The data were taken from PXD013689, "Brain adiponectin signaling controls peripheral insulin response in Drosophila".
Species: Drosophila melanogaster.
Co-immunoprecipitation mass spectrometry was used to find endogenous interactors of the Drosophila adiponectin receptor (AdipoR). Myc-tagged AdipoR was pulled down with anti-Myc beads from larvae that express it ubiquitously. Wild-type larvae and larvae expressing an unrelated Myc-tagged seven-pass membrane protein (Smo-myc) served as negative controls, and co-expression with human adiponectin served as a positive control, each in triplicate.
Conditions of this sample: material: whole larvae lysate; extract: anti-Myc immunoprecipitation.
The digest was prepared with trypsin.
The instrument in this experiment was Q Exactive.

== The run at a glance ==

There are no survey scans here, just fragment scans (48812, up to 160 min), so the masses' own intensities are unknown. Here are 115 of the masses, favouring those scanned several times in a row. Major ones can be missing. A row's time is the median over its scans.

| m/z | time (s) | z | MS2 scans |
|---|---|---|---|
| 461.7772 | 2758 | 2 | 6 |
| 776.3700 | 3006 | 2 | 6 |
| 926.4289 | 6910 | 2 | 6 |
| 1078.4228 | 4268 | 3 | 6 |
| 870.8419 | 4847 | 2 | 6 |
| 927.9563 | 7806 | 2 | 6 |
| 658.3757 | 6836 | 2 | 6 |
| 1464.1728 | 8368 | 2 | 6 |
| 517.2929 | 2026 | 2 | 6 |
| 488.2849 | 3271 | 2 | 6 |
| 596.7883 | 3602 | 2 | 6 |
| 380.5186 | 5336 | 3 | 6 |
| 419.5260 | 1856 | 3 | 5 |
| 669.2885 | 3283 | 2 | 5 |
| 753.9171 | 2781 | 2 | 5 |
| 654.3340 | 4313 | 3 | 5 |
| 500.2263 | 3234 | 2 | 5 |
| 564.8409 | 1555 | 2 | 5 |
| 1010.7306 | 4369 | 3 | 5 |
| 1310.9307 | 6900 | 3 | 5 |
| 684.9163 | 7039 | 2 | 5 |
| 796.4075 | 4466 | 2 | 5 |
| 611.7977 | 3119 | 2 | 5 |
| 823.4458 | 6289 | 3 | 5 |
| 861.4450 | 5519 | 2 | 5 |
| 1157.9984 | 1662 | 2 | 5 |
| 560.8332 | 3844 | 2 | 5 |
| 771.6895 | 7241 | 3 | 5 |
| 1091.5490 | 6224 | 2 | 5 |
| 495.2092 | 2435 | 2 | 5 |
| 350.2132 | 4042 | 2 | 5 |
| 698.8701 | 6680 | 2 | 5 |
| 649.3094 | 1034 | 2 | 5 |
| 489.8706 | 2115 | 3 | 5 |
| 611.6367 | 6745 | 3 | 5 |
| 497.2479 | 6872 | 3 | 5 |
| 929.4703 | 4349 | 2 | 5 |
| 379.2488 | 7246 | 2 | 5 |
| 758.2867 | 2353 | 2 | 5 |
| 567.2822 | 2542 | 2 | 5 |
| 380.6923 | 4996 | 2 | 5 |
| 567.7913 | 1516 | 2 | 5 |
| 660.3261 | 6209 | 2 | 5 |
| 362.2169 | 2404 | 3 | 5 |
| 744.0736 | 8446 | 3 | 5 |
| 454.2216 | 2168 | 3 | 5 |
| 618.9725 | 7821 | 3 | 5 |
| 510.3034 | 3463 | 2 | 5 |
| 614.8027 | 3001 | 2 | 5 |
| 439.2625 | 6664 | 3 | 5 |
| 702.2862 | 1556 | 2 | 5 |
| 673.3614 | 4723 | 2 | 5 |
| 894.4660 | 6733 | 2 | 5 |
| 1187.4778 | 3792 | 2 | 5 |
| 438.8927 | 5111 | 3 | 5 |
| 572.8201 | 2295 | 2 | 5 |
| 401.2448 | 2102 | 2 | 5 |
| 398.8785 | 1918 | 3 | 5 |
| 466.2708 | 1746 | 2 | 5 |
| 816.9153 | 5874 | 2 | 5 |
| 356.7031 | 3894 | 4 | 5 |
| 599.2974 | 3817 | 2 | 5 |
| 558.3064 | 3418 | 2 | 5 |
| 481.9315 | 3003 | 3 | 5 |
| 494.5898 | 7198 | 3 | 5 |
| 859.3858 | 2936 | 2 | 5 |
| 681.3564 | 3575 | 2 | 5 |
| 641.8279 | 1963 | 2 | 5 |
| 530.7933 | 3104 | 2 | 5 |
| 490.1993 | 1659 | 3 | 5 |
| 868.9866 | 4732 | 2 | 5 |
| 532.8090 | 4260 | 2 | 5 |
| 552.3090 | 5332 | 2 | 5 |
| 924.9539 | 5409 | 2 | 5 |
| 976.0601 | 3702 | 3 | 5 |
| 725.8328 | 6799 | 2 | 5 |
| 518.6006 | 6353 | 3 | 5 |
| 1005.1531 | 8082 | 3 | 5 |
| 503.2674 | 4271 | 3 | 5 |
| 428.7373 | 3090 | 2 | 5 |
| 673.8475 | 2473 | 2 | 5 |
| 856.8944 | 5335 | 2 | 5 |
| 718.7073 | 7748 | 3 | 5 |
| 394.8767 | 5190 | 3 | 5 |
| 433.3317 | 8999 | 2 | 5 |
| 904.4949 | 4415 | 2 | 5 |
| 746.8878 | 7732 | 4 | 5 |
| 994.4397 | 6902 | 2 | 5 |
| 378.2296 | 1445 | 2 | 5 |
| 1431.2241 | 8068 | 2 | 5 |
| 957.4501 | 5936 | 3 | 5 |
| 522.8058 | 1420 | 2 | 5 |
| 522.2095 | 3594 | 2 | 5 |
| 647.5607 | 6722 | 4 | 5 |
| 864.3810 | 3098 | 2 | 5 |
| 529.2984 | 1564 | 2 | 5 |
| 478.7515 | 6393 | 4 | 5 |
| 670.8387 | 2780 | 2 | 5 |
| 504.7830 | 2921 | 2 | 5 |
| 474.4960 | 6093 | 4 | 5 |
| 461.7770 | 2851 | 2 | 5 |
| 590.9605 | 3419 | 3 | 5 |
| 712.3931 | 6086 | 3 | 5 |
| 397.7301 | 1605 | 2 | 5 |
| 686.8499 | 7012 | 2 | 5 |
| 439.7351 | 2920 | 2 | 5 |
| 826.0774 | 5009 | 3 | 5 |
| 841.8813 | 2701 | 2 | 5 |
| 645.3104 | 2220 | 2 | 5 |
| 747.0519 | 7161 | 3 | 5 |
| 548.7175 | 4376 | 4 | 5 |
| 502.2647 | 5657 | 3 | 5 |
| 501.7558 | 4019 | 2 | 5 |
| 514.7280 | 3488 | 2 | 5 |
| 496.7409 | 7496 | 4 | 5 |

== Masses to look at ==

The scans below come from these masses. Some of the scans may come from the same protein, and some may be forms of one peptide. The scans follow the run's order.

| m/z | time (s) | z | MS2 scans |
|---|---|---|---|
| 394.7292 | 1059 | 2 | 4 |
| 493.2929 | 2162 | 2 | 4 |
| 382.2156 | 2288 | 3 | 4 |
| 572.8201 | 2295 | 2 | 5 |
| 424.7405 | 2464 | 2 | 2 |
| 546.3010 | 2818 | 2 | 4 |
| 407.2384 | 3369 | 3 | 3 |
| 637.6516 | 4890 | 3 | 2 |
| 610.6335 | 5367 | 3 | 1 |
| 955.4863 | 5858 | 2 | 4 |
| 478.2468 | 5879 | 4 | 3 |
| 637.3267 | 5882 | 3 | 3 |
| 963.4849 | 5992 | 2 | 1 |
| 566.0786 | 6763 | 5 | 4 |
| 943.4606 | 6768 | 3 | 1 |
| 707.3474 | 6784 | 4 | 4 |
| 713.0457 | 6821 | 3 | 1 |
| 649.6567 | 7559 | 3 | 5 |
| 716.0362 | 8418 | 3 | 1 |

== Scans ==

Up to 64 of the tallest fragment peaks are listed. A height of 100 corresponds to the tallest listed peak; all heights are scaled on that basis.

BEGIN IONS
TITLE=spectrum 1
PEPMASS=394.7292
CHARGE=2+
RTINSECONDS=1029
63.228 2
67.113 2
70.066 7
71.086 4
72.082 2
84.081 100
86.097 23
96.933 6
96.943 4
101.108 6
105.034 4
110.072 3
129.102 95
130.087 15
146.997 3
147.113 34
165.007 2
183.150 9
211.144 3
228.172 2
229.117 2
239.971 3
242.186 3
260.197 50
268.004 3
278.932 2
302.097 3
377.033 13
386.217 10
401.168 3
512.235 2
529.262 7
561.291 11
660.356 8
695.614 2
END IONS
Assignments:
V immonium	72.08
K-NH3 immonium	84.08
L/I immonium	86.10
a1	101.11
y1-H2O	129.10
y1-NH3	130.09
y1	147.11
b2-NH3	211.14
b2	228.17
y2-H2O	242.19
y2	260.20
EGD internal	302.10
parent-NH3 2+	386.22
VEGD internal	401.17
b5-NH3	512.24
b5	529.26
y5	561.29
y6	660.36
Shortlist:
1. KVEGDLK (95%)
Source protein: Myosin heavy chain, muscle (Mhc, P05661)

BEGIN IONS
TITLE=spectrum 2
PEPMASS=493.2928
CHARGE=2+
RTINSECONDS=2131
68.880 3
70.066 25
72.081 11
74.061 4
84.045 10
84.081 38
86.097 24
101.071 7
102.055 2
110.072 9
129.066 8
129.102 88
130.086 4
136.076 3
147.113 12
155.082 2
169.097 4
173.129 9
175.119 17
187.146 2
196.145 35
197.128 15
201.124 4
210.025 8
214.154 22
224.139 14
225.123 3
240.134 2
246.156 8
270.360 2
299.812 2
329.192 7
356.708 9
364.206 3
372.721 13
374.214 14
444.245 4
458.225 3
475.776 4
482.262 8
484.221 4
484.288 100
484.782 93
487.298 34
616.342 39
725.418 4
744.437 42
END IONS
Assignments:
E-H2O immonium	84.05
K-NH3 immonium	84.08
L/I immonium	86.10
a1	101.07
E immonium	102.06
y1	175.12
a2	214.15
b2-H2O	224.14
b2-NH3	225.12
y2	246.16
y6-NH3 2+	364.21
y6 2+	372.72
y3	374.21
b4-NH3	482.26
parent-H2O 2+	484.29
parent-NH3 2+	484.78
y4	487.30
y5	616.34
y6	744.44
Shortlist:
1. QIKELQAR (99%)
Source protein: Myosin heavy chain, muscle (Mhc, P05661)

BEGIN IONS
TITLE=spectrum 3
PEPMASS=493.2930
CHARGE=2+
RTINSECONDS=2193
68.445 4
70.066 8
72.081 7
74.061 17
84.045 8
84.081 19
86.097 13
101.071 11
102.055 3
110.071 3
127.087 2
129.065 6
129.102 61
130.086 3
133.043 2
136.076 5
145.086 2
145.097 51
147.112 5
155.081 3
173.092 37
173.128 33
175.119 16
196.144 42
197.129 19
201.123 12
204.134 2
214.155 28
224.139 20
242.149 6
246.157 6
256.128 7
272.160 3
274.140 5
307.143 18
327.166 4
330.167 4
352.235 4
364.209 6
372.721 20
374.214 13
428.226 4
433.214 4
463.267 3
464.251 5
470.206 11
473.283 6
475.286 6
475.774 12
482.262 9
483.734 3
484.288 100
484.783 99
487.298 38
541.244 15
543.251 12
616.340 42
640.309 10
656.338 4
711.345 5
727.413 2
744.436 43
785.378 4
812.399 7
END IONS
Same precursor as scan 2. Shared peaks include that scan's y1, y2, y3, y4, y5, y6 and y6 2+.
Assignments:
E-H2O immonium	84.05
K-NH3 immonium	84.08
L/I immonium	86.10
a1	101.07
E immonium	102.06
y1	175.12
a2	214.16
b2-H2O	224.14
b2	242.15
y2	246.16
b3-H2O	352.24
y6-NH3 2+	364.21
y6 2+	372.72
y3	374.21
b4-NH3	482.26
parent-H2O 2+	484.29
parent-NH3 2+	484.78
y4	487.30
y5	616.34
y6-NH3	727.41
y6	744.44
Shortlist:
1. QIKELQAR (99%)
Source protein: Myosin heavy chain, muscle (Mhc, P05661)
Probably co-isolated: TATAVAYC[Carbamidomethyl]K/2 at m/z 492.74, with y1 147.11, b2 173.09, b3 274.14, y2 307.14, y3 470.21, y4 541.24, y5 640.31, y6 711.35, y7 812.40

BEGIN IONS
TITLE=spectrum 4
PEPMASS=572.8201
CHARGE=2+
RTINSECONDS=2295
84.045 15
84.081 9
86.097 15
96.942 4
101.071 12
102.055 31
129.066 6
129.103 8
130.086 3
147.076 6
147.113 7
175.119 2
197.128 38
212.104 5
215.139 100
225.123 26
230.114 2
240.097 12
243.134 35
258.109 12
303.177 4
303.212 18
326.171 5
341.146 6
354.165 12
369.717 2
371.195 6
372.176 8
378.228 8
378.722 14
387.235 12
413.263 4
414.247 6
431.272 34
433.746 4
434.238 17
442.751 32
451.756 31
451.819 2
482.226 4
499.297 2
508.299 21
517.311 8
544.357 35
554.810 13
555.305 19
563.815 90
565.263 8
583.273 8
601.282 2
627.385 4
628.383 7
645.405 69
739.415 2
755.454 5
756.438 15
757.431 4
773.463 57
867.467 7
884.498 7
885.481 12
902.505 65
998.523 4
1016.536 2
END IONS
Assignments:
E-H2O immonium	84.05
K-NH3 immonium	84.08
L/I immonium	86.10
Q immonium	101.07
a1	102.06
y1-H2O	129.10
y1-NH3	130.09
y1	147.11
QT-H2O internal	212.10
a2	215.14
b2-H2O	225.12
QT internal	230.11
EQ-H2O internal	240.10
b2	243.13
EQ internal	258.11
y2	303.21
b3-H2O	354.17
LEQ internal	371.20
b3	372.18
y6-H2O 2+	378.23
y6-NH3 2+	378.72
y6 2+	387.24
y3-H2O	413.26
y3-NH3	414.25
y3	431.27
y7-H2O 2+	442.75
y7 2+	451.76
b4-H2O	482.23
y8-H2O 2+	499.30
y8 2+	508.30
y4	544.36
parent-H2O 2+	563.82
b5-H2O	583.27
b5	601.28
y5-NH3	628.38
y5	645.41
y6-H2O	755.45
y6-NH3	756.44
y6	773.46
y7-H2O	884.50
y7-NH3	885.48
y7	902.51
b8	998.52
Shortlist:
1. ELEQTIQRK (99%)
Source protein: Myosin heavy chain, muscle (Mhc, P05661)

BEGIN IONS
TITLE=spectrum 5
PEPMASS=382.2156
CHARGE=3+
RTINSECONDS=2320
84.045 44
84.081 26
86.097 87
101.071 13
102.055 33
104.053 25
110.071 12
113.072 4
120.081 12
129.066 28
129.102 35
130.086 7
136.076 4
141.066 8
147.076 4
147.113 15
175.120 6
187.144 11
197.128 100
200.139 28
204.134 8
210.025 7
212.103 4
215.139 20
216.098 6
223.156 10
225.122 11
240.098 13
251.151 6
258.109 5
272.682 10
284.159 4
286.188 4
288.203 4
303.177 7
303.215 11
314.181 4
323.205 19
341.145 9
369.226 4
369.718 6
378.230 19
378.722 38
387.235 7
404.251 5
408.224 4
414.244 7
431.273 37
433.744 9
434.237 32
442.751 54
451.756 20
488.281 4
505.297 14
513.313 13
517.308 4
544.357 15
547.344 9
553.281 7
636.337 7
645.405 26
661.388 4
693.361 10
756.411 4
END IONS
The same neutral mass as scan 4, at another charge and at about the same time. Recurring here: scan 4's y1, y2, y3, y4, y5, y6 2+ and y7 2+.
Assignments:
E-H2O immonium	84.05
K-NH3 immonium	84.08
L/I immonium	86.10
Q immonium	101.07
a1	102.06
y1-H2O	129.10
y1-NH3	130.09
y1	147.11
a2	215.14
b2-H2O	225.12
EQ-H2O internal	240.10
EQ internal	258.11
y4 2+	272.68
y2-NH3	286.19
y2	303.22
y5 2+	323.21
y6-H2O 2+	378.23
y6-NH3 2+	378.72
y6 2+	387.24
y3-NH3	414.24
y3	431.27
y7-H2O 2+	442.75
y7 2+	451.76
y4	544.36
y5	645.41
Shortlist:
1. ELEQTIQRK (99%)
Source protein: Myosin heavy chain, muscle (Mhc, P05661)

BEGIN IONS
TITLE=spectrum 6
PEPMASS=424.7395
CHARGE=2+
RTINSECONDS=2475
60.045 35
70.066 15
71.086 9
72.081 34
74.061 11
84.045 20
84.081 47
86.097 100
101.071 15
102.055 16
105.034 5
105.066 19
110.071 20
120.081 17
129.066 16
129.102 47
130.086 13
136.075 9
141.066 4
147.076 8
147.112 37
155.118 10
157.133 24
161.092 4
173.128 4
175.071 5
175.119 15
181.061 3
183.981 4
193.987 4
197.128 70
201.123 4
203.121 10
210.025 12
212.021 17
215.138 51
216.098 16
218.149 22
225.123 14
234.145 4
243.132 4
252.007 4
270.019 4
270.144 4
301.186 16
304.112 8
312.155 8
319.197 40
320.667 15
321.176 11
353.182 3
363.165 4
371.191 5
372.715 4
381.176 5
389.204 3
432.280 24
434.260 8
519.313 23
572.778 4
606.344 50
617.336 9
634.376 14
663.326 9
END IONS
Assignments:
S immonium	60.05
T immonium	74.06
E-H2O immonium	84.05
K-NH3 immonium	84.08
L/I immonium	86.10
a1	102.06
y1-H2O	129.10
y1-NH3	130.09
y1	147.11
y2-NH3	201.12
a2	215.14
y2	218.15
b2-H2O	225.12
b2	243.13
y3-H2O	301.19
b3-H2O	312.16
y3	319.20
SSIT internal	389.20
y4	432.28
y5	519.31
y6	606.34
Shortlist:
1. ELSSITAK (99%)
Source protein: Myosin heavy chain, muscle (Mhc, P05661)

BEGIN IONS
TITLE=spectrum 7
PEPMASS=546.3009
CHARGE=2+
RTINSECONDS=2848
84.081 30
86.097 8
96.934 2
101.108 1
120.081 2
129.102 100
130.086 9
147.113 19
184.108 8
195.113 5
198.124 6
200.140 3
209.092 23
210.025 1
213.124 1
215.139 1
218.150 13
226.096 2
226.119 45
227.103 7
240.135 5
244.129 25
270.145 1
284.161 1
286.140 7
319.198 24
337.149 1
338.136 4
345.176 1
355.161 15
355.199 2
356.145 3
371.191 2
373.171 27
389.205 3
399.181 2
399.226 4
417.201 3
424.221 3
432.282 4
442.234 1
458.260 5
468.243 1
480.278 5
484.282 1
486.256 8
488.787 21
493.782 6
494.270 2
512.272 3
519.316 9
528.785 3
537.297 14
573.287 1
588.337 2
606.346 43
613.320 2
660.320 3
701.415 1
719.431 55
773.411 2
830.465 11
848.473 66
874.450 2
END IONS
Compared with scan 6, the neutral mass is about 243.12 Da heavier. The peaks in common include scan 6's y1, y2, y3, y4, y5 and y6. Shifted by that mass: scan 6's b2 to 486.26 (b4 here).
Assignments:
K-NH3 immonium	84.08
L/I immonium	86.10
K immonium	101.11
y1-H2O	129.10
y1-NH3	130.09
y1	147.11
y2-H2O	200.14
IT internal	215.14
y2	218.15
b2-H2O	226.12
b2-NH3	227.10
b2	244.13
y3	319.20
a3	345.18
b3-H2O	355.16
b3-NH3	356.15
b3	373.17
SSIT internal	389.21
ELSS internal	417.20
y4	432.28
a4	458.26
b4-H2O	468.24
y9-NH3 2+	480.28
b4	486.26
y9 2+	488.79
y5	519.32
parent-H2O 2+	537.30
b5	573.29
y6-H2O	588.34
y6	606.35
b6	660.32
y7-H2O	701.42
y7	719.43
b7	773.41
y8-H2O	830.47
y8	848.47
b8	874.45
Shortlist:
1. DKELSSITAK (99%)
Source protein: Myosin heavy chain, muscle (Mhc, P05661)

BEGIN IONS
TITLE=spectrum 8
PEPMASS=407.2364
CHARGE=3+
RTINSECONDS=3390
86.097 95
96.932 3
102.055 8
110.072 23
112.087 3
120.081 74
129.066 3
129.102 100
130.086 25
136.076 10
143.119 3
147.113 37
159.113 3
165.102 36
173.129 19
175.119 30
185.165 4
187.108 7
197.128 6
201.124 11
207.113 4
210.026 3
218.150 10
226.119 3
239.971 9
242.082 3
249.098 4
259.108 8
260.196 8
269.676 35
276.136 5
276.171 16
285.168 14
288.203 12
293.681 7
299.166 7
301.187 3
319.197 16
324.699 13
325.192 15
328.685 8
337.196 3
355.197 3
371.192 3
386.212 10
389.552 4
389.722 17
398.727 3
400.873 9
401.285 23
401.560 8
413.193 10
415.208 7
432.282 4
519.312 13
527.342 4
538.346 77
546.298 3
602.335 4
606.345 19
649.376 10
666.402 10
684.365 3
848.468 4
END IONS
Compared with scan 7, the neutral mass is about 128.10 Da heavier. Recurring here: scan 7's y1, y2, y3, y4, y5, y6 and y8.
Assignments:
L/I immonium	86.10
E immonium	102.06
y1-H2O	129.10
y1-NH3	130.09
y1	147.11
y2-NH3	201.12
y2	218.15
b2-H2O	226.12
b5-NH3 2+	299.17
y3-H2O	301.19
y3	319.20
b3-NH3	355.20
parent-NH3 3+	401.56
y4	432.28
y5	519.31
y10 2+	546.30
y6	606.35
b6-NH3	684.37
y8	848.47
Shortlist:
1. KDKELSSITAK (99%)
Source protein: Myosin heavy chain, muscle (Mhc, P05661)

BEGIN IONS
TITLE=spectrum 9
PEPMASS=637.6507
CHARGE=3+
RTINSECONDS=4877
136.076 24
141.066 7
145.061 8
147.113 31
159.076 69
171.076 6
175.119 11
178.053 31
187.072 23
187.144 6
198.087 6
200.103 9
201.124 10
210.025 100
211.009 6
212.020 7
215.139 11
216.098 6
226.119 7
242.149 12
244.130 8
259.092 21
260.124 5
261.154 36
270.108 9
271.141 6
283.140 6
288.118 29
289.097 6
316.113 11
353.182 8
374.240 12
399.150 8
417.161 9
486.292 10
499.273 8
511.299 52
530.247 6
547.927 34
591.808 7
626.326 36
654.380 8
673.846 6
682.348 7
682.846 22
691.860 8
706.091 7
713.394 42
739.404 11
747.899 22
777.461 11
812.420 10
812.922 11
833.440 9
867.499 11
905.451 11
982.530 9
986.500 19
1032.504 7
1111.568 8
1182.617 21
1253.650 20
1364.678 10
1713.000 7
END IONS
Assignments:
b2-H2O	141.07
y1	147.11
b2	159.08
GE internal	187.07
QA internal	200.10
LQ internal	242.15
y2-NH3	244.13
EE internal	259.09
a3	260.12
y2	261.15
b3-H2O	270.11
QAA internal	271.14
b3	288.12
GEE internal	316.11
y3	374.24
b4-H2O	399.15
b4	417.16
y4	511.30
b5	530.25
y10 2+	591.81
y5	626.33
y12-H2O 2+	682.35
y12-NH3 2+	682.85
y6	739.40
y13 2+	747.90
y14 2+	812.42
y14 2+ 13C	812.92
y7	867.50
y16 2+	905.45
y8	982.53
y9	1111.57
y10	1182.62
y11	1253.65
y12-NH3	1364.68
Shortlist:
1. TGEELQAAEDKIN[Deamidated]HLNK (99%)
Source protein: Myosin heavy chain, muscle (Mhc, P05661)

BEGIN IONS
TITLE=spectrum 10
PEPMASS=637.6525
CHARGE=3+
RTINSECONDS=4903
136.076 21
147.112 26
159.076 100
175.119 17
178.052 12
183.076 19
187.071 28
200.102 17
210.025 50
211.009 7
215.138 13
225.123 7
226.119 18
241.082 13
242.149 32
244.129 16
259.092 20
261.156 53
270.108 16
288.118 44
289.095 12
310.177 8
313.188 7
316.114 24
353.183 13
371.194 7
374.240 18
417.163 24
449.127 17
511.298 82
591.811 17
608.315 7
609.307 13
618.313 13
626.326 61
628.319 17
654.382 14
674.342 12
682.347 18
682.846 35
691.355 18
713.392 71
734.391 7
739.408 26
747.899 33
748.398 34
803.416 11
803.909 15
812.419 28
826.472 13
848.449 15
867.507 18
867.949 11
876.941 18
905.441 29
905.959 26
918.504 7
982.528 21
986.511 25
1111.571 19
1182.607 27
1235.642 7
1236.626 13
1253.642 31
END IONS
Same precursor as scan 9 and at about the same time. Recurring here: that scan's y8, y9, y10, y10 2+, y11, y13 2+, y14 2+ and y16 2+.
Assignments:
y1	147.11
b2	159.08
GE internal	187.07
QA internal	200.10
EE-H2O internal	241.08
LQ internal	242.15
y2-NH3	244.13
EE internal	259.09
y2	261.16
b3-H2O	270.11
b3	288.12
LQA internal	313.19
GEE internal	316.11
ELQ-H2O internal	353.18
ELQ internal	371.19
y3	374.24
b4	417.16
y4	511.30
y10 2+	591.81
y5	626.33
y12-H2O 2+	682.35
y12-NH3 2+	682.85
y12 2+	691.36
y6	739.41
y13 2+	747.90
y13 2+ 13C	748.40
y14-H2O 2+	803.42
y14-NH3 2+	803.91
y14 2+	812.42
y7	867.51
y15 2+	876.94
y16 2+	905.44
y8	982.53
y9	1111.57
y10	1182.61
y11-H2O	1235.64
y11-NH3	1236.63
y11	1253.64
Shortlist:
1. TGEELQAAEDKIN[Deamidated]HLNK (99%)
Source protein: Myosin heavy chain, muscle (Mhc, P05661)

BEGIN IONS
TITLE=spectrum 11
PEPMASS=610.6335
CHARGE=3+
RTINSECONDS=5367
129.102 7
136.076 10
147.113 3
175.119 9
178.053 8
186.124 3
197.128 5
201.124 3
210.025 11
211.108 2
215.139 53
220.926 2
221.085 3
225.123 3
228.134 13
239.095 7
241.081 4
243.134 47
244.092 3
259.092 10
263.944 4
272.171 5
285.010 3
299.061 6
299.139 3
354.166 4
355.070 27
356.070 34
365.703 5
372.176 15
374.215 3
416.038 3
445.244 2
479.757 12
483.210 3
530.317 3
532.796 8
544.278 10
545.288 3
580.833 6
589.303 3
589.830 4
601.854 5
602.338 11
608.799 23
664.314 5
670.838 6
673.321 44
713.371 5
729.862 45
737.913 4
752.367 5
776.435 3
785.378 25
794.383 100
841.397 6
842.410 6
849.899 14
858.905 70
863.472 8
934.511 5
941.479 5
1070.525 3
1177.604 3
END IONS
Assignments:
y1	175.12
a2	215.14
b2-H2O	225.12
EE-H2O internal	241.08
b2	243.13
EE internal	259.09
b3-H2O	354.17
y6 2+	365.70
b3	372.18
y3	374.22
y8 2+	479.76
y4	530.32
y9 2+	544.28
y10 2+	608.80
y11-H2O 2+	664.31
y11 2+	673.32
y6-NH3	713.37
y12 2+	729.86
y13-H2O 2+	785.38
y13 2+	794.38
y7-NH3	842.41
y14-H2O 2+	849.90
y14 2+	858.91
y8-NH3	941.48
y9-NH3	1070.53
Shortlist:
1. IEELEEEVEAERQAR (99%)
Source protein: Myosin heavy chain, muscle (Mhc, P05661)

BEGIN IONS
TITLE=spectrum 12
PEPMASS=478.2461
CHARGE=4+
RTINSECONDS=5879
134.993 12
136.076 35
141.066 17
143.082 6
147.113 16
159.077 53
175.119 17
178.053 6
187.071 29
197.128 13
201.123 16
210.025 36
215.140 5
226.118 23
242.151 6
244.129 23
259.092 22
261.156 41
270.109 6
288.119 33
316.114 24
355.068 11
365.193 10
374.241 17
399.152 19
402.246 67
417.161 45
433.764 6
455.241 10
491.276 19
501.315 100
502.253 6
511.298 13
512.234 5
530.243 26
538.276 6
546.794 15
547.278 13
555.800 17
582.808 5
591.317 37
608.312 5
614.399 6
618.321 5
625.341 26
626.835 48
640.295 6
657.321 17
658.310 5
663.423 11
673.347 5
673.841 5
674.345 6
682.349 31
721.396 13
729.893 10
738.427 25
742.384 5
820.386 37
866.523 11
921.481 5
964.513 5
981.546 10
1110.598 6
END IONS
Against scan 9, this peptide measures about 0.97 Da lighter. Shared peaks include scan 9's b2, b3, b4, b5, y1, y2, y3 and y4. Shifted by that mass: that scan's y5 to 625.34, y6 to 738.43, y7 to 866.52, y8 to 981.55, y9 to 1110.60.
Assignments:
b2-H2O	141.07
AA internal	143.08
y1	147.11
b2	159.08
GE internal	187.07
LQ internal	242.15
y2-NH3	244.13
EE internal	259.09
y2	261.16
b3-H2O	270.11
b3	288.12
GEE internal	316.11
INH internal	365.19
y3	374.24
b4-H2O	399.15
b4	417.16
y7 2+	433.76
y8 2+	491.28
a5	502.25
y4	511.30
b5-H2O	512.23
b5	530.24
y9-H2O 2+	546.79
y9 2+	555.80
y10-NH3 2+	582.81
y10 2+	591.32
y5-NH3	608.31
y11-NH3 2+	618.32
y5	625.34
y11 2+	626.84
b6-H2O	640.30
b6	658.31
y12-NH3 2+	682.35
y6-NH3	721.40
y6	738.43
y7	866.52
y8-NH3	964.51
y8	981.55
y9	1110.60
Shortlist:
1. TGEELQAAEDKINHLNK (99%)
Source protein: Myosin heavy chain, muscle (Mhc, P05661)

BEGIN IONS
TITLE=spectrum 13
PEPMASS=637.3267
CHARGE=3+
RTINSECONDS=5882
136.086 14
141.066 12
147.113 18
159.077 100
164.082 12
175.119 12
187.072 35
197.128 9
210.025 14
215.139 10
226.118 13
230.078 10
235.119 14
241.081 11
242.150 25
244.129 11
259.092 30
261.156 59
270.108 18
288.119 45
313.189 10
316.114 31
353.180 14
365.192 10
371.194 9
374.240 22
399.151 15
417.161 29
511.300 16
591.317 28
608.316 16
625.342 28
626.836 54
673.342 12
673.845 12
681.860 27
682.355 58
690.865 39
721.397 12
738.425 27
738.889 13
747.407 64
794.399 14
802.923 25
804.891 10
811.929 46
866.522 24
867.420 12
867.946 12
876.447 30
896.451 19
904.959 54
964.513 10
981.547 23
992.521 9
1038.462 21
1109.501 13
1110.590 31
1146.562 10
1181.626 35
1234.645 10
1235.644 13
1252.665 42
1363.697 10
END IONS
The same neutral mass as scan 12, in a different charge state and at about the same time. The peaks in common include that scan's y4, y5, y6, y7, y8, y9, y10 2+ and y11 2+.
Assignments:
b2-H2O	141.07
y1	147.11
b2	159.08
GE internal	187.07
EE-H2O internal	241.08
LQ internal	242.15
y2-NH3	244.13
EE internal	259.09
y2	261.16
b3-H2O	270.11
b3	288.12
LQA internal	313.19
GEE internal	316.11
ELQ-H2O internal	353.18
INH internal	365.19
ELQ internal	371.19
y3	374.24
b4-H2O	399.15
b4	417.16
y4	511.30
y10 2+	591.32
y5-NH3	608.32
y5	625.34
y11 2+	626.84
y12-H2O 2+	681.86
y12-NH3 2+	682.36
y12 2+	690.87
y6-NH3	721.40
y6	738.43
y13-NH3 2+	738.89
y13 2+	747.41
y14-H2O 2+	802.92
y14 2+	811.93
y7	866.52
y15 2+	876.45
y16-NH3 2+	896.45
y16 2+	904.96
y8-NH3	964.51
y8	981.55
y9	1110.59
y10	1181.63
y11-H2O	1234.65
y11-NH3	1235.64
y11	1252.67
y12-NH3	1363.70
Shortlist:
1. TGEELQAAEDKINHLNK (99%)
Source protein: Myosin heavy chain, muscle (Mhc, P05661)

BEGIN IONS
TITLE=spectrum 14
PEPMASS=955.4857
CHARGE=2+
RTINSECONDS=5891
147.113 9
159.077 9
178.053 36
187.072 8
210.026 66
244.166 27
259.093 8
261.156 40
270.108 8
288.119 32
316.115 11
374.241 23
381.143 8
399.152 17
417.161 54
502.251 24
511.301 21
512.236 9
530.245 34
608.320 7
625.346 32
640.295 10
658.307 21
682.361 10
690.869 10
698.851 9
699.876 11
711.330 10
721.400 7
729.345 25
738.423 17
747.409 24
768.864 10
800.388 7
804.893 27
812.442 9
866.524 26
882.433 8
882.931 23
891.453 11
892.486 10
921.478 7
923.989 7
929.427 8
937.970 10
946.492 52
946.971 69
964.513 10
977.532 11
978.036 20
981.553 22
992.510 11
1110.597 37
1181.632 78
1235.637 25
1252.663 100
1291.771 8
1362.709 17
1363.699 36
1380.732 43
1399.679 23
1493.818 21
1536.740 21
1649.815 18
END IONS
Same neutral mass as scan 13, at another charge and at about the same time. Shared peaks include scan 13's y6, y7, y8, y9, y10, y11, y12 2+ and y13 2+.
Assignments:
y1	147.11
b2	159.08
GE internal	187.07
EE internal	259.09
y2	261.16
b3-H2O	270.11
b3	288.12
GEE internal	316.12
y3	374.24
b4-H2O	399.15
b4	417.16
a5	502.25
y4	511.30
b5-H2O	512.24
b5	530.25
y5-NH3	608.32
y5	625.35
b6-H2O	640.30
b6	658.31
y12-NH3 2+	682.36
y12 2+	690.87
b7-H2O	711.33
y6-NH3	721.40
b7	729.35
y6	738.42
y13 2+	747.41
b14 2+	768.86
b8	800.39
y7	866.52
b16 2+	882.43
b9	929.43
parent-H2O 2+	946.49
parent-NH3 2+	946.97
y8-NH3	964.51
y8	981.55
y9	1110.60
y10	1181.63
y11-NH3	1235.64
y11	1252.66
y12-H2O	1362.71
y12-NH3	1363.70
y12	1380.73
b13	1399.68
y13	1493.82
b14	1536.74
b15	1649.82
Shortlist:
1. TGEELQAAEDKINHLNK (99%)
Source protein: Myosin heavy chain, muscle (Mhc, P05661)

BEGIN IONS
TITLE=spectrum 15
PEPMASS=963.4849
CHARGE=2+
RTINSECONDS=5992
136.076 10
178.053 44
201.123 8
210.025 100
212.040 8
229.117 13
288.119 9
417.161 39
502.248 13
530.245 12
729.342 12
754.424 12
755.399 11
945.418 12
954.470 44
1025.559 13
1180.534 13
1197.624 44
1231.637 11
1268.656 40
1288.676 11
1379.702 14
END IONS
Assignments:
b3	288.12
b4	417.16
a5	502.25
b5	530.25
b7	729.34
y6	754.42
y13 2+	755.40
parent-H2O 2+	954.47
y10	1197.62
y11	1268.66
y12-NH3	1379.70
Shortlist:
1. TGEELQAAEDKINH[Oxidation]LNK (35%)
2. something else (65%)
Source protein: Myosin heavy chain, muscle (Mhc, P05661), if the peptide is right

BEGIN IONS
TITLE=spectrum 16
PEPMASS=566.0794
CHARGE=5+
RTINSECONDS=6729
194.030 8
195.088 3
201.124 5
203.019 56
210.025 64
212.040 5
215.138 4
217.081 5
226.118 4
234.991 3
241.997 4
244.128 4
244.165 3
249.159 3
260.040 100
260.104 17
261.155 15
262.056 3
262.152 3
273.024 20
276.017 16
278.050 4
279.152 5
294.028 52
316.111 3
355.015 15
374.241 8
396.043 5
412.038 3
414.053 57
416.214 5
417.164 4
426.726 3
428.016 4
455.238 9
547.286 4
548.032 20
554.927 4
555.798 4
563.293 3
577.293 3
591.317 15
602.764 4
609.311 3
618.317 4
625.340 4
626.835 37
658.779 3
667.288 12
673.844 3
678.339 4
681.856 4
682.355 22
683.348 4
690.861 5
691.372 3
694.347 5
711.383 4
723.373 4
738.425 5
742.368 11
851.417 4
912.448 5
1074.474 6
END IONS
Compared with scan 13, the neutral mass is about 916.40 Da heavier. Shared peaks include that scan's y2, y3, y5, y6, y10 2+, y11 2+ and y12 2+.
Assignments:
y2-NH3	244.13
b2	260.10
y2	261.16
GEE internal	316.11
y3	374.24
KTGE internal	416.21
TGEE internal	417.16
y9-NH3 2+	547.29
y9 2+	555.80
y10 2+	591.32
b11 2+	602.76
y11-NH3 2+	618.32
y5	625.34
y11 2+	626.84
b12-NH3 2+	658.78
b12 2+	667.29
y12-H2O 2+	681.86
y12-NH3 2+	682.36
y12 2+	690.86
y6	738.43
Shortlist:
1. MQGETNQKTGEELQAAEDKINHLNK (90%)
Source protein: Myosin heavy chain, muscle (Mhc, P05661)

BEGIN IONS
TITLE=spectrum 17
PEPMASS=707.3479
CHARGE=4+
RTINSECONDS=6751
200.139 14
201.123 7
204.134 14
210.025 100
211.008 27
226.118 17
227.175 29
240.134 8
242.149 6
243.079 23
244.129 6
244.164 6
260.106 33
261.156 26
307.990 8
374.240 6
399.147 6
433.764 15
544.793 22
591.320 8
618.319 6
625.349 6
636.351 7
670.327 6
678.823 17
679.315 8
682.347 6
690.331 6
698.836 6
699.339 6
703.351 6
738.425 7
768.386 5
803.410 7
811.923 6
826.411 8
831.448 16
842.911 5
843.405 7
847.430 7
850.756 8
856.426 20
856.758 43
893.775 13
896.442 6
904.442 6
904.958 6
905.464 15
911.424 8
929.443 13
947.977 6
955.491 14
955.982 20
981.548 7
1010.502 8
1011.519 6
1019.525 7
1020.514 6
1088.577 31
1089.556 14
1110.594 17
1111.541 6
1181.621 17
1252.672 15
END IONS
Same neutral mass as scan 16, at another charge and at about the same time. Recurring here: that scan's b2, y2, y3, y5, y6 and y10 2+.
Assignments:
b2-NH3	243.08
y2-NH3	244.13
b2	260.11
y2	261.16
y3	374.24
y7 2+	433.76
y10 2+	591.32
y11-NH3 2+	618.32
y5	625.35
y12-NH3 2+	682.35
y6	738.43
y14-NH3 2+	803.41
y14 2+	811.92
y23 3+	856.43
y23 3+ 13C	856.76
y16-NH3 2+	896.44
y16 2+	904.96
y17 2+	955.49
y8	981.55
y18 2+	1019.53
y9	1110.59
y10	1181.62
y11	1252.67
Shortlist:
1. MQGETNQKTGEELQAAEDKINHLNK (99%)
Source protein: Myosin heavy chain, muscle (Mhc, P05661)

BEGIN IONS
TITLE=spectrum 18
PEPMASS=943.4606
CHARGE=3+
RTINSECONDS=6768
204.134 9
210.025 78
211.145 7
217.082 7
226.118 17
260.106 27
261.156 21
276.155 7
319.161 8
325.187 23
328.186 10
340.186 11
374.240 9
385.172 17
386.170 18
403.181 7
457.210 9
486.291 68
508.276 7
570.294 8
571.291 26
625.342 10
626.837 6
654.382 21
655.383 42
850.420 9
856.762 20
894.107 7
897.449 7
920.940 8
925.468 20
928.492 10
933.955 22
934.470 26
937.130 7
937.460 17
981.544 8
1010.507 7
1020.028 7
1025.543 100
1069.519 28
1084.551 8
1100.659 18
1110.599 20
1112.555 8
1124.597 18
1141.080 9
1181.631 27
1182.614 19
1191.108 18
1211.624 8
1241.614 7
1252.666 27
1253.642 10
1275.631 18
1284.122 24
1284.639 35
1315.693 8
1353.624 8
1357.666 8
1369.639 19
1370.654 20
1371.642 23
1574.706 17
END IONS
Assignments:
b2	260.11
y2	261.16
y3	374.24
y5	625.34
y11 2+	626.84
y23 3+	856.76
parent-H2O 3+	937.13
parent-NH3 3+	937.46
y8	981.54
y18 2+	1020.03
y9	1110.60
y20 2+	1141.08
y10	1181.63
y11	1252.67
y23-H2O 2+	1275.63
b23 2+	1284.12
y23 2+	1284.64
Shortlist:
1. MQGETNQKTGEELQ[Deamidated]AAEDKINHLNK picked at isotope +1 (40%)
2. MQGETNQKTGEELQAAEDKINHLNK picked at isotope +2 (35%)
3. MQGETN[Deamidated]QKTGEELQAAEDKINHLNK picked at isotope +1 (15%)
4. something else (10%)
Source protein: Myosin heavy chain, muscle (Mhc, P05661)

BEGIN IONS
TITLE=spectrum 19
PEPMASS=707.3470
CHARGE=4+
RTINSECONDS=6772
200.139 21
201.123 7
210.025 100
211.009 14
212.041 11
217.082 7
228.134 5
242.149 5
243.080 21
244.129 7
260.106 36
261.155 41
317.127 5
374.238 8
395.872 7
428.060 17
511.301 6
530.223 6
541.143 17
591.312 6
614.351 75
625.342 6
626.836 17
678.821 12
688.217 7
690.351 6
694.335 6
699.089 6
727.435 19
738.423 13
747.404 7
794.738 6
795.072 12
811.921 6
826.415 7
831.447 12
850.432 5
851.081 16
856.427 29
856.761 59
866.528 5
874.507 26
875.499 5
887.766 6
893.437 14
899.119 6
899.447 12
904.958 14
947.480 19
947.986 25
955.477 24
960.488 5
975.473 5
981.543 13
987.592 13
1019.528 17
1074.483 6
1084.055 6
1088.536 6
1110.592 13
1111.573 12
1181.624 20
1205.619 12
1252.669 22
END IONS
The same neutral mass as scan 16, in a different charge state. Recurring here: that scan's b2, y2, y3, y5, y6, y10 2+ and y11 2+.
Assignments:
b2-NH3	243.08
y2-NH3	244.13
b2	260.11
y2	261.16
b3	317.13
y3	374.24
y4	511.30
y10 2+	591.31
y5	625.34
y11 2+	626.84
y6	738.42
y13 2+	747.40
y14 2+	811.92
y23 3+	856.43
y23 3+ 13C	856.76
y7	866.53
y24 3+	899.12
y24 3+ 13C	899.45
y16 2+	904.96
y17 2+	955.48
y8	981.54
y18 2+	1019.53
y9	1110.59
y10	1181.62
y11	1252.67
Shortlist:
1. MQGETNQKTGEELQAAEDKINHLNK (99%)
Source protein: Myosin heavy chain, muscle (Mhc, P05661)

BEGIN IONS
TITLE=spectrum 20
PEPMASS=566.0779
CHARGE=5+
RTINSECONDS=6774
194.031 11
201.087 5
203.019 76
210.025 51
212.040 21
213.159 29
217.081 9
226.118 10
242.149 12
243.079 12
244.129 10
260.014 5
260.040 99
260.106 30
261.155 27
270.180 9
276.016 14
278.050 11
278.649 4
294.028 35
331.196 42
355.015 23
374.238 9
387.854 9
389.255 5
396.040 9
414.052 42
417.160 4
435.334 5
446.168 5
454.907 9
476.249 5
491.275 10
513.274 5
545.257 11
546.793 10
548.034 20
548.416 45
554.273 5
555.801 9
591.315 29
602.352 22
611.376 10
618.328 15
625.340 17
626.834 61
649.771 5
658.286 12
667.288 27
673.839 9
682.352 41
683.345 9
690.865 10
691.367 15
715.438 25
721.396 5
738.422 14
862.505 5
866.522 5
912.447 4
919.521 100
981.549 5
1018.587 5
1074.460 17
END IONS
The same neutral mass as scan 19, at another charge and at about the same time. The peaks in common include that scan's y2, y3, y5, y6, y7, y8, y10 2+ and y11 2+.
Assignments:
b2-NH3	243.08
y2-NH3	244.13
b2	260.11
y2	261.16
y3	374.24
TGEE internal	417.16
b4	446.17
y8 2+	491.28
y9-H2O 2+	546.79
y9 2+	555.80
y10 2+	591.32
y11-NH3 2+	618.33
y5	625.34
y11 2+	626.83
b12-H2O 2+	658.29
b12 2+	667.29
y12-NH3 2+	682.35
y12 2+	690.87
y12 2+ 13C	691.37
y6-NH3	721.40
y6	738.42
y7	866.52
y8	981.55
Shortlist:
1. MQGETNQKTGEELQAAEDKINHLNK (99%)
Source protein: Myosin heavy chain, muscle (Mhc, P05661)

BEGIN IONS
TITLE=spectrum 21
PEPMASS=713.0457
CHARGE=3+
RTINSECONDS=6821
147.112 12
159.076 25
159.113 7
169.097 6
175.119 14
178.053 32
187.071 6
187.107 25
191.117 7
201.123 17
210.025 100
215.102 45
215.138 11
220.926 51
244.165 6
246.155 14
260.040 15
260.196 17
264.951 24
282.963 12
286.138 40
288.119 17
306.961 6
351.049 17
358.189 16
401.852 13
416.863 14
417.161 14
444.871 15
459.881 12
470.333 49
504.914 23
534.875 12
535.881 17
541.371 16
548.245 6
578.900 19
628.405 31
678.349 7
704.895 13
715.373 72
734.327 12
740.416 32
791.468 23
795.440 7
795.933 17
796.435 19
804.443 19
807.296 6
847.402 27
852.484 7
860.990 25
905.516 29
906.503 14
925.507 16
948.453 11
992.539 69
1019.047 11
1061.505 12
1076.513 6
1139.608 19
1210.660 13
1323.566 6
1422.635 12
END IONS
Compared with scan 13, the neutral mass is about 227.16 Da heavier. Recurring here: that scan's b2, b3, b4 and y1. Moved by the same mass, divided by the ion's charge: that scan's y10 2+ to 704.90 (y12 2+ here), y11 2+ to 740.42 (y13 2+ here), y12 2+ to 804.44 (y14 2+ here), y13 2+ to 860.99 (y15 2+ here), y14 2+ to 925.51 (y16 2+ here).
Assignments:
y1	147.11
b2	159.08
b3	288.12
b4	417.16
y12 2+	704.90
y13 2+	740.42
y14-H2O 2+	795.44
y14-NH3 2+	795.93
y14-NH3 2+ 13C	796.44
y14 2+	804.44
y15-NH3 2+	852.48
y15 2+	860.99
y16 2+	925.51
Shortlist:
1. TGEELQAAEDKINHLNKVK (90%)
Source protein: Myosin heavy chain, muscle (Mhc, P05661)

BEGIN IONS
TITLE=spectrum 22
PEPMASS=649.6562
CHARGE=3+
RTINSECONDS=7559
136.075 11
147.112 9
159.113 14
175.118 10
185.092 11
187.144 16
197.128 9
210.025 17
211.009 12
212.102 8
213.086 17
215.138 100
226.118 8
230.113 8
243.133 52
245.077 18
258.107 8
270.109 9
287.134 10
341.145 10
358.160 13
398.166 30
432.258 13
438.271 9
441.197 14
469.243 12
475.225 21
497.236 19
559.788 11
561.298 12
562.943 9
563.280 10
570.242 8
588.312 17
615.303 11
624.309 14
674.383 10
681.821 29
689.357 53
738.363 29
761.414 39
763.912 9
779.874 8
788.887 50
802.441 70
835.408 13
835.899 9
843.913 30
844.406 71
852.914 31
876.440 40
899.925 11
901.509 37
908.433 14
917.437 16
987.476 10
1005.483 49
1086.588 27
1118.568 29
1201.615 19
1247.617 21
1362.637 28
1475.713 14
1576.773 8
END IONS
Assignments:
y1	147.11
QT-H2O internal	212.10
a2	215.14
QT internal	230.11
b2	243.13
DE internal	245.08
EQ internal	258.11
LDE internal	358.16
y3	432.26
y9 2+	559.79
y4	561.30
y10-H2O 2+	615.30
y10 2+	624.31
y5	674.38
y11 2+	681.82
y12 2+	738.36
y6	761.41
y13 2+	788.89
y14-H2O 2+	843.91
y14-NH3 2+	844.41
y14 2+	852.91
y7	876.44
y15-H2O 2+	908.43
y15 2+	917.44
y8-H2O	987.48
y8	1005.48
y9	1118.57
y10	1247.62
y11	1362.64
y12	1475.71
y13	1576.77
Shortlist:
1. LEQTLDELEDSLEREK (99%)
Source protein: Myosin heavy chain, muscle (Mhc, P05661)

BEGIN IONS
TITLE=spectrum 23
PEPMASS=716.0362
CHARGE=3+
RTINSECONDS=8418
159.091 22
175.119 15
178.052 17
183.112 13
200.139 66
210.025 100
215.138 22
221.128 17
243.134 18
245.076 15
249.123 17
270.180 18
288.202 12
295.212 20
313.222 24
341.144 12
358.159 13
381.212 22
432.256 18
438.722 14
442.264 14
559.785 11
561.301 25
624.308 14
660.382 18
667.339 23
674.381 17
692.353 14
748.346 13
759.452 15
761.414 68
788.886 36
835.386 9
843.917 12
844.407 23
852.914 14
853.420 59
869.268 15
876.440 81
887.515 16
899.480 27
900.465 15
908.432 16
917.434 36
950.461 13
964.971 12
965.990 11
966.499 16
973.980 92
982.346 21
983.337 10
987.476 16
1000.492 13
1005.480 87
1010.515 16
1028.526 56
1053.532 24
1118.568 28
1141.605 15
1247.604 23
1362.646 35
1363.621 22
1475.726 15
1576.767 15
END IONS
Relative to scan 22, the neutral mass is about 199.14 Da heavier. The peaks in common include that scan's y10, y10 2+, y11, y12, y13, y13 2+, y14 2+ and y15 2+. Moved by the same mass: scan 22's b2 to 442.26 (b4 here).
Assignments:
b2-NH3	183.11
b2	200.14
TL internal	215.14
LE internal	243.13
DE internal	245.08
b3-H2O	295.21
b3	313.22
LDE internal	358.16
y6 2+	381.21
y3	432.26
y7 2+	438.72
b4	442.26
y9 2+	559.79
y4	561.30
y10 2+	624.31
y5	674.38
y17 3+	692.35
y6	761.41
y13 2+	788.89
y14-H2O 2+	843.92
y14-NH3 2+	844.41
y14 2+	852.91
y7	876.44
b8	899.48
y15-H2O 2+	908.43
y15 2+	917.43
y16-H2O 2+	964.97
y16 2+	973.98
y8-H2O	987.48
b17 2+	1000.49
y8	1005.48
b9-H2O	1010.52
b9	1028.53
y9	1118.57
b10	1141.61
y10	1247.60
y11	1362.65
y12	1475.73
y13	1576.77
Shortlist:
1. AKLEQTLDELEDSLEREK (99%)
Source protein: Myosin heavy chain, muscle (Mhc, P05661)

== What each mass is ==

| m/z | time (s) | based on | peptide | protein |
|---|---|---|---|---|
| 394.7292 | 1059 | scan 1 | KVEGDLK | Mhc |
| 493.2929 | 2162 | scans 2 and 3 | QIKELQAR | Mhc |
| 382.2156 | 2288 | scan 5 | ELEQTIQRK | Mhc |
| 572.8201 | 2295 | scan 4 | ELEQTIQRK | Mhc |
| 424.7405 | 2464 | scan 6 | ELSSITAK | Mhc |
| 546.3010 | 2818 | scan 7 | DKELSSITAK | Mhc |
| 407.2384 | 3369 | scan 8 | KDKELSSITAK | Mhc |
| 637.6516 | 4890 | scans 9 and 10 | TGEELQAAEDKIN[Deamidated]HLNK | Mhc |
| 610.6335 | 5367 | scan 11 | IEELEEEVEAERQAR | Mhc |
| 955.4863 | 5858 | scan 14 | TGEELQAAEDKINHLNK | Mhc |
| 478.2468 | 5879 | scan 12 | TGEELQAAEDKINHLNK | Mhc |
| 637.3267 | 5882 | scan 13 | TGEELQAAEDKINHLNK | Mhc |
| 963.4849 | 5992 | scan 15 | TGEELQAAEDKINH[Oxidation]LNK (only a guess) | Mhc, if the peptide is right |
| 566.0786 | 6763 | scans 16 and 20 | MQGETNQKTGEELQAAEDKINHLNK | Mhc |
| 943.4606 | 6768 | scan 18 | MQGETNQKTGEELQ[Deamidated]AAEDKINHLNK picked at isotope +1 (uncertain) | Mhc |
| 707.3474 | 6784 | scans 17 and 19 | MQGETNQKTGEELQAAEDKINHLNK | Mhc |
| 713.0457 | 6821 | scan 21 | TGEELQAAEDKINHLNKVK | Mhc |
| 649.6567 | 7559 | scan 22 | LEQTLDELEDSLEREK | Mhc |
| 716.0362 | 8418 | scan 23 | AKLEQTLDELEDSLEREK | Mhc |

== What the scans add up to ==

- Scans 1, 2, 3, 4, 5, 6, 7, 8, 9, 10, 11, 12, 13, 14, 16, 17, 18, 19, 20, 21, 22 and 23: 12 peptides of Myosin heavy chain, muscle (Mhc, P05661). These scans cover residues 997-1041, 1053-1059, 1074-1092 and 1106-1128 of its 1962 residues. Scan 15 may belong here too.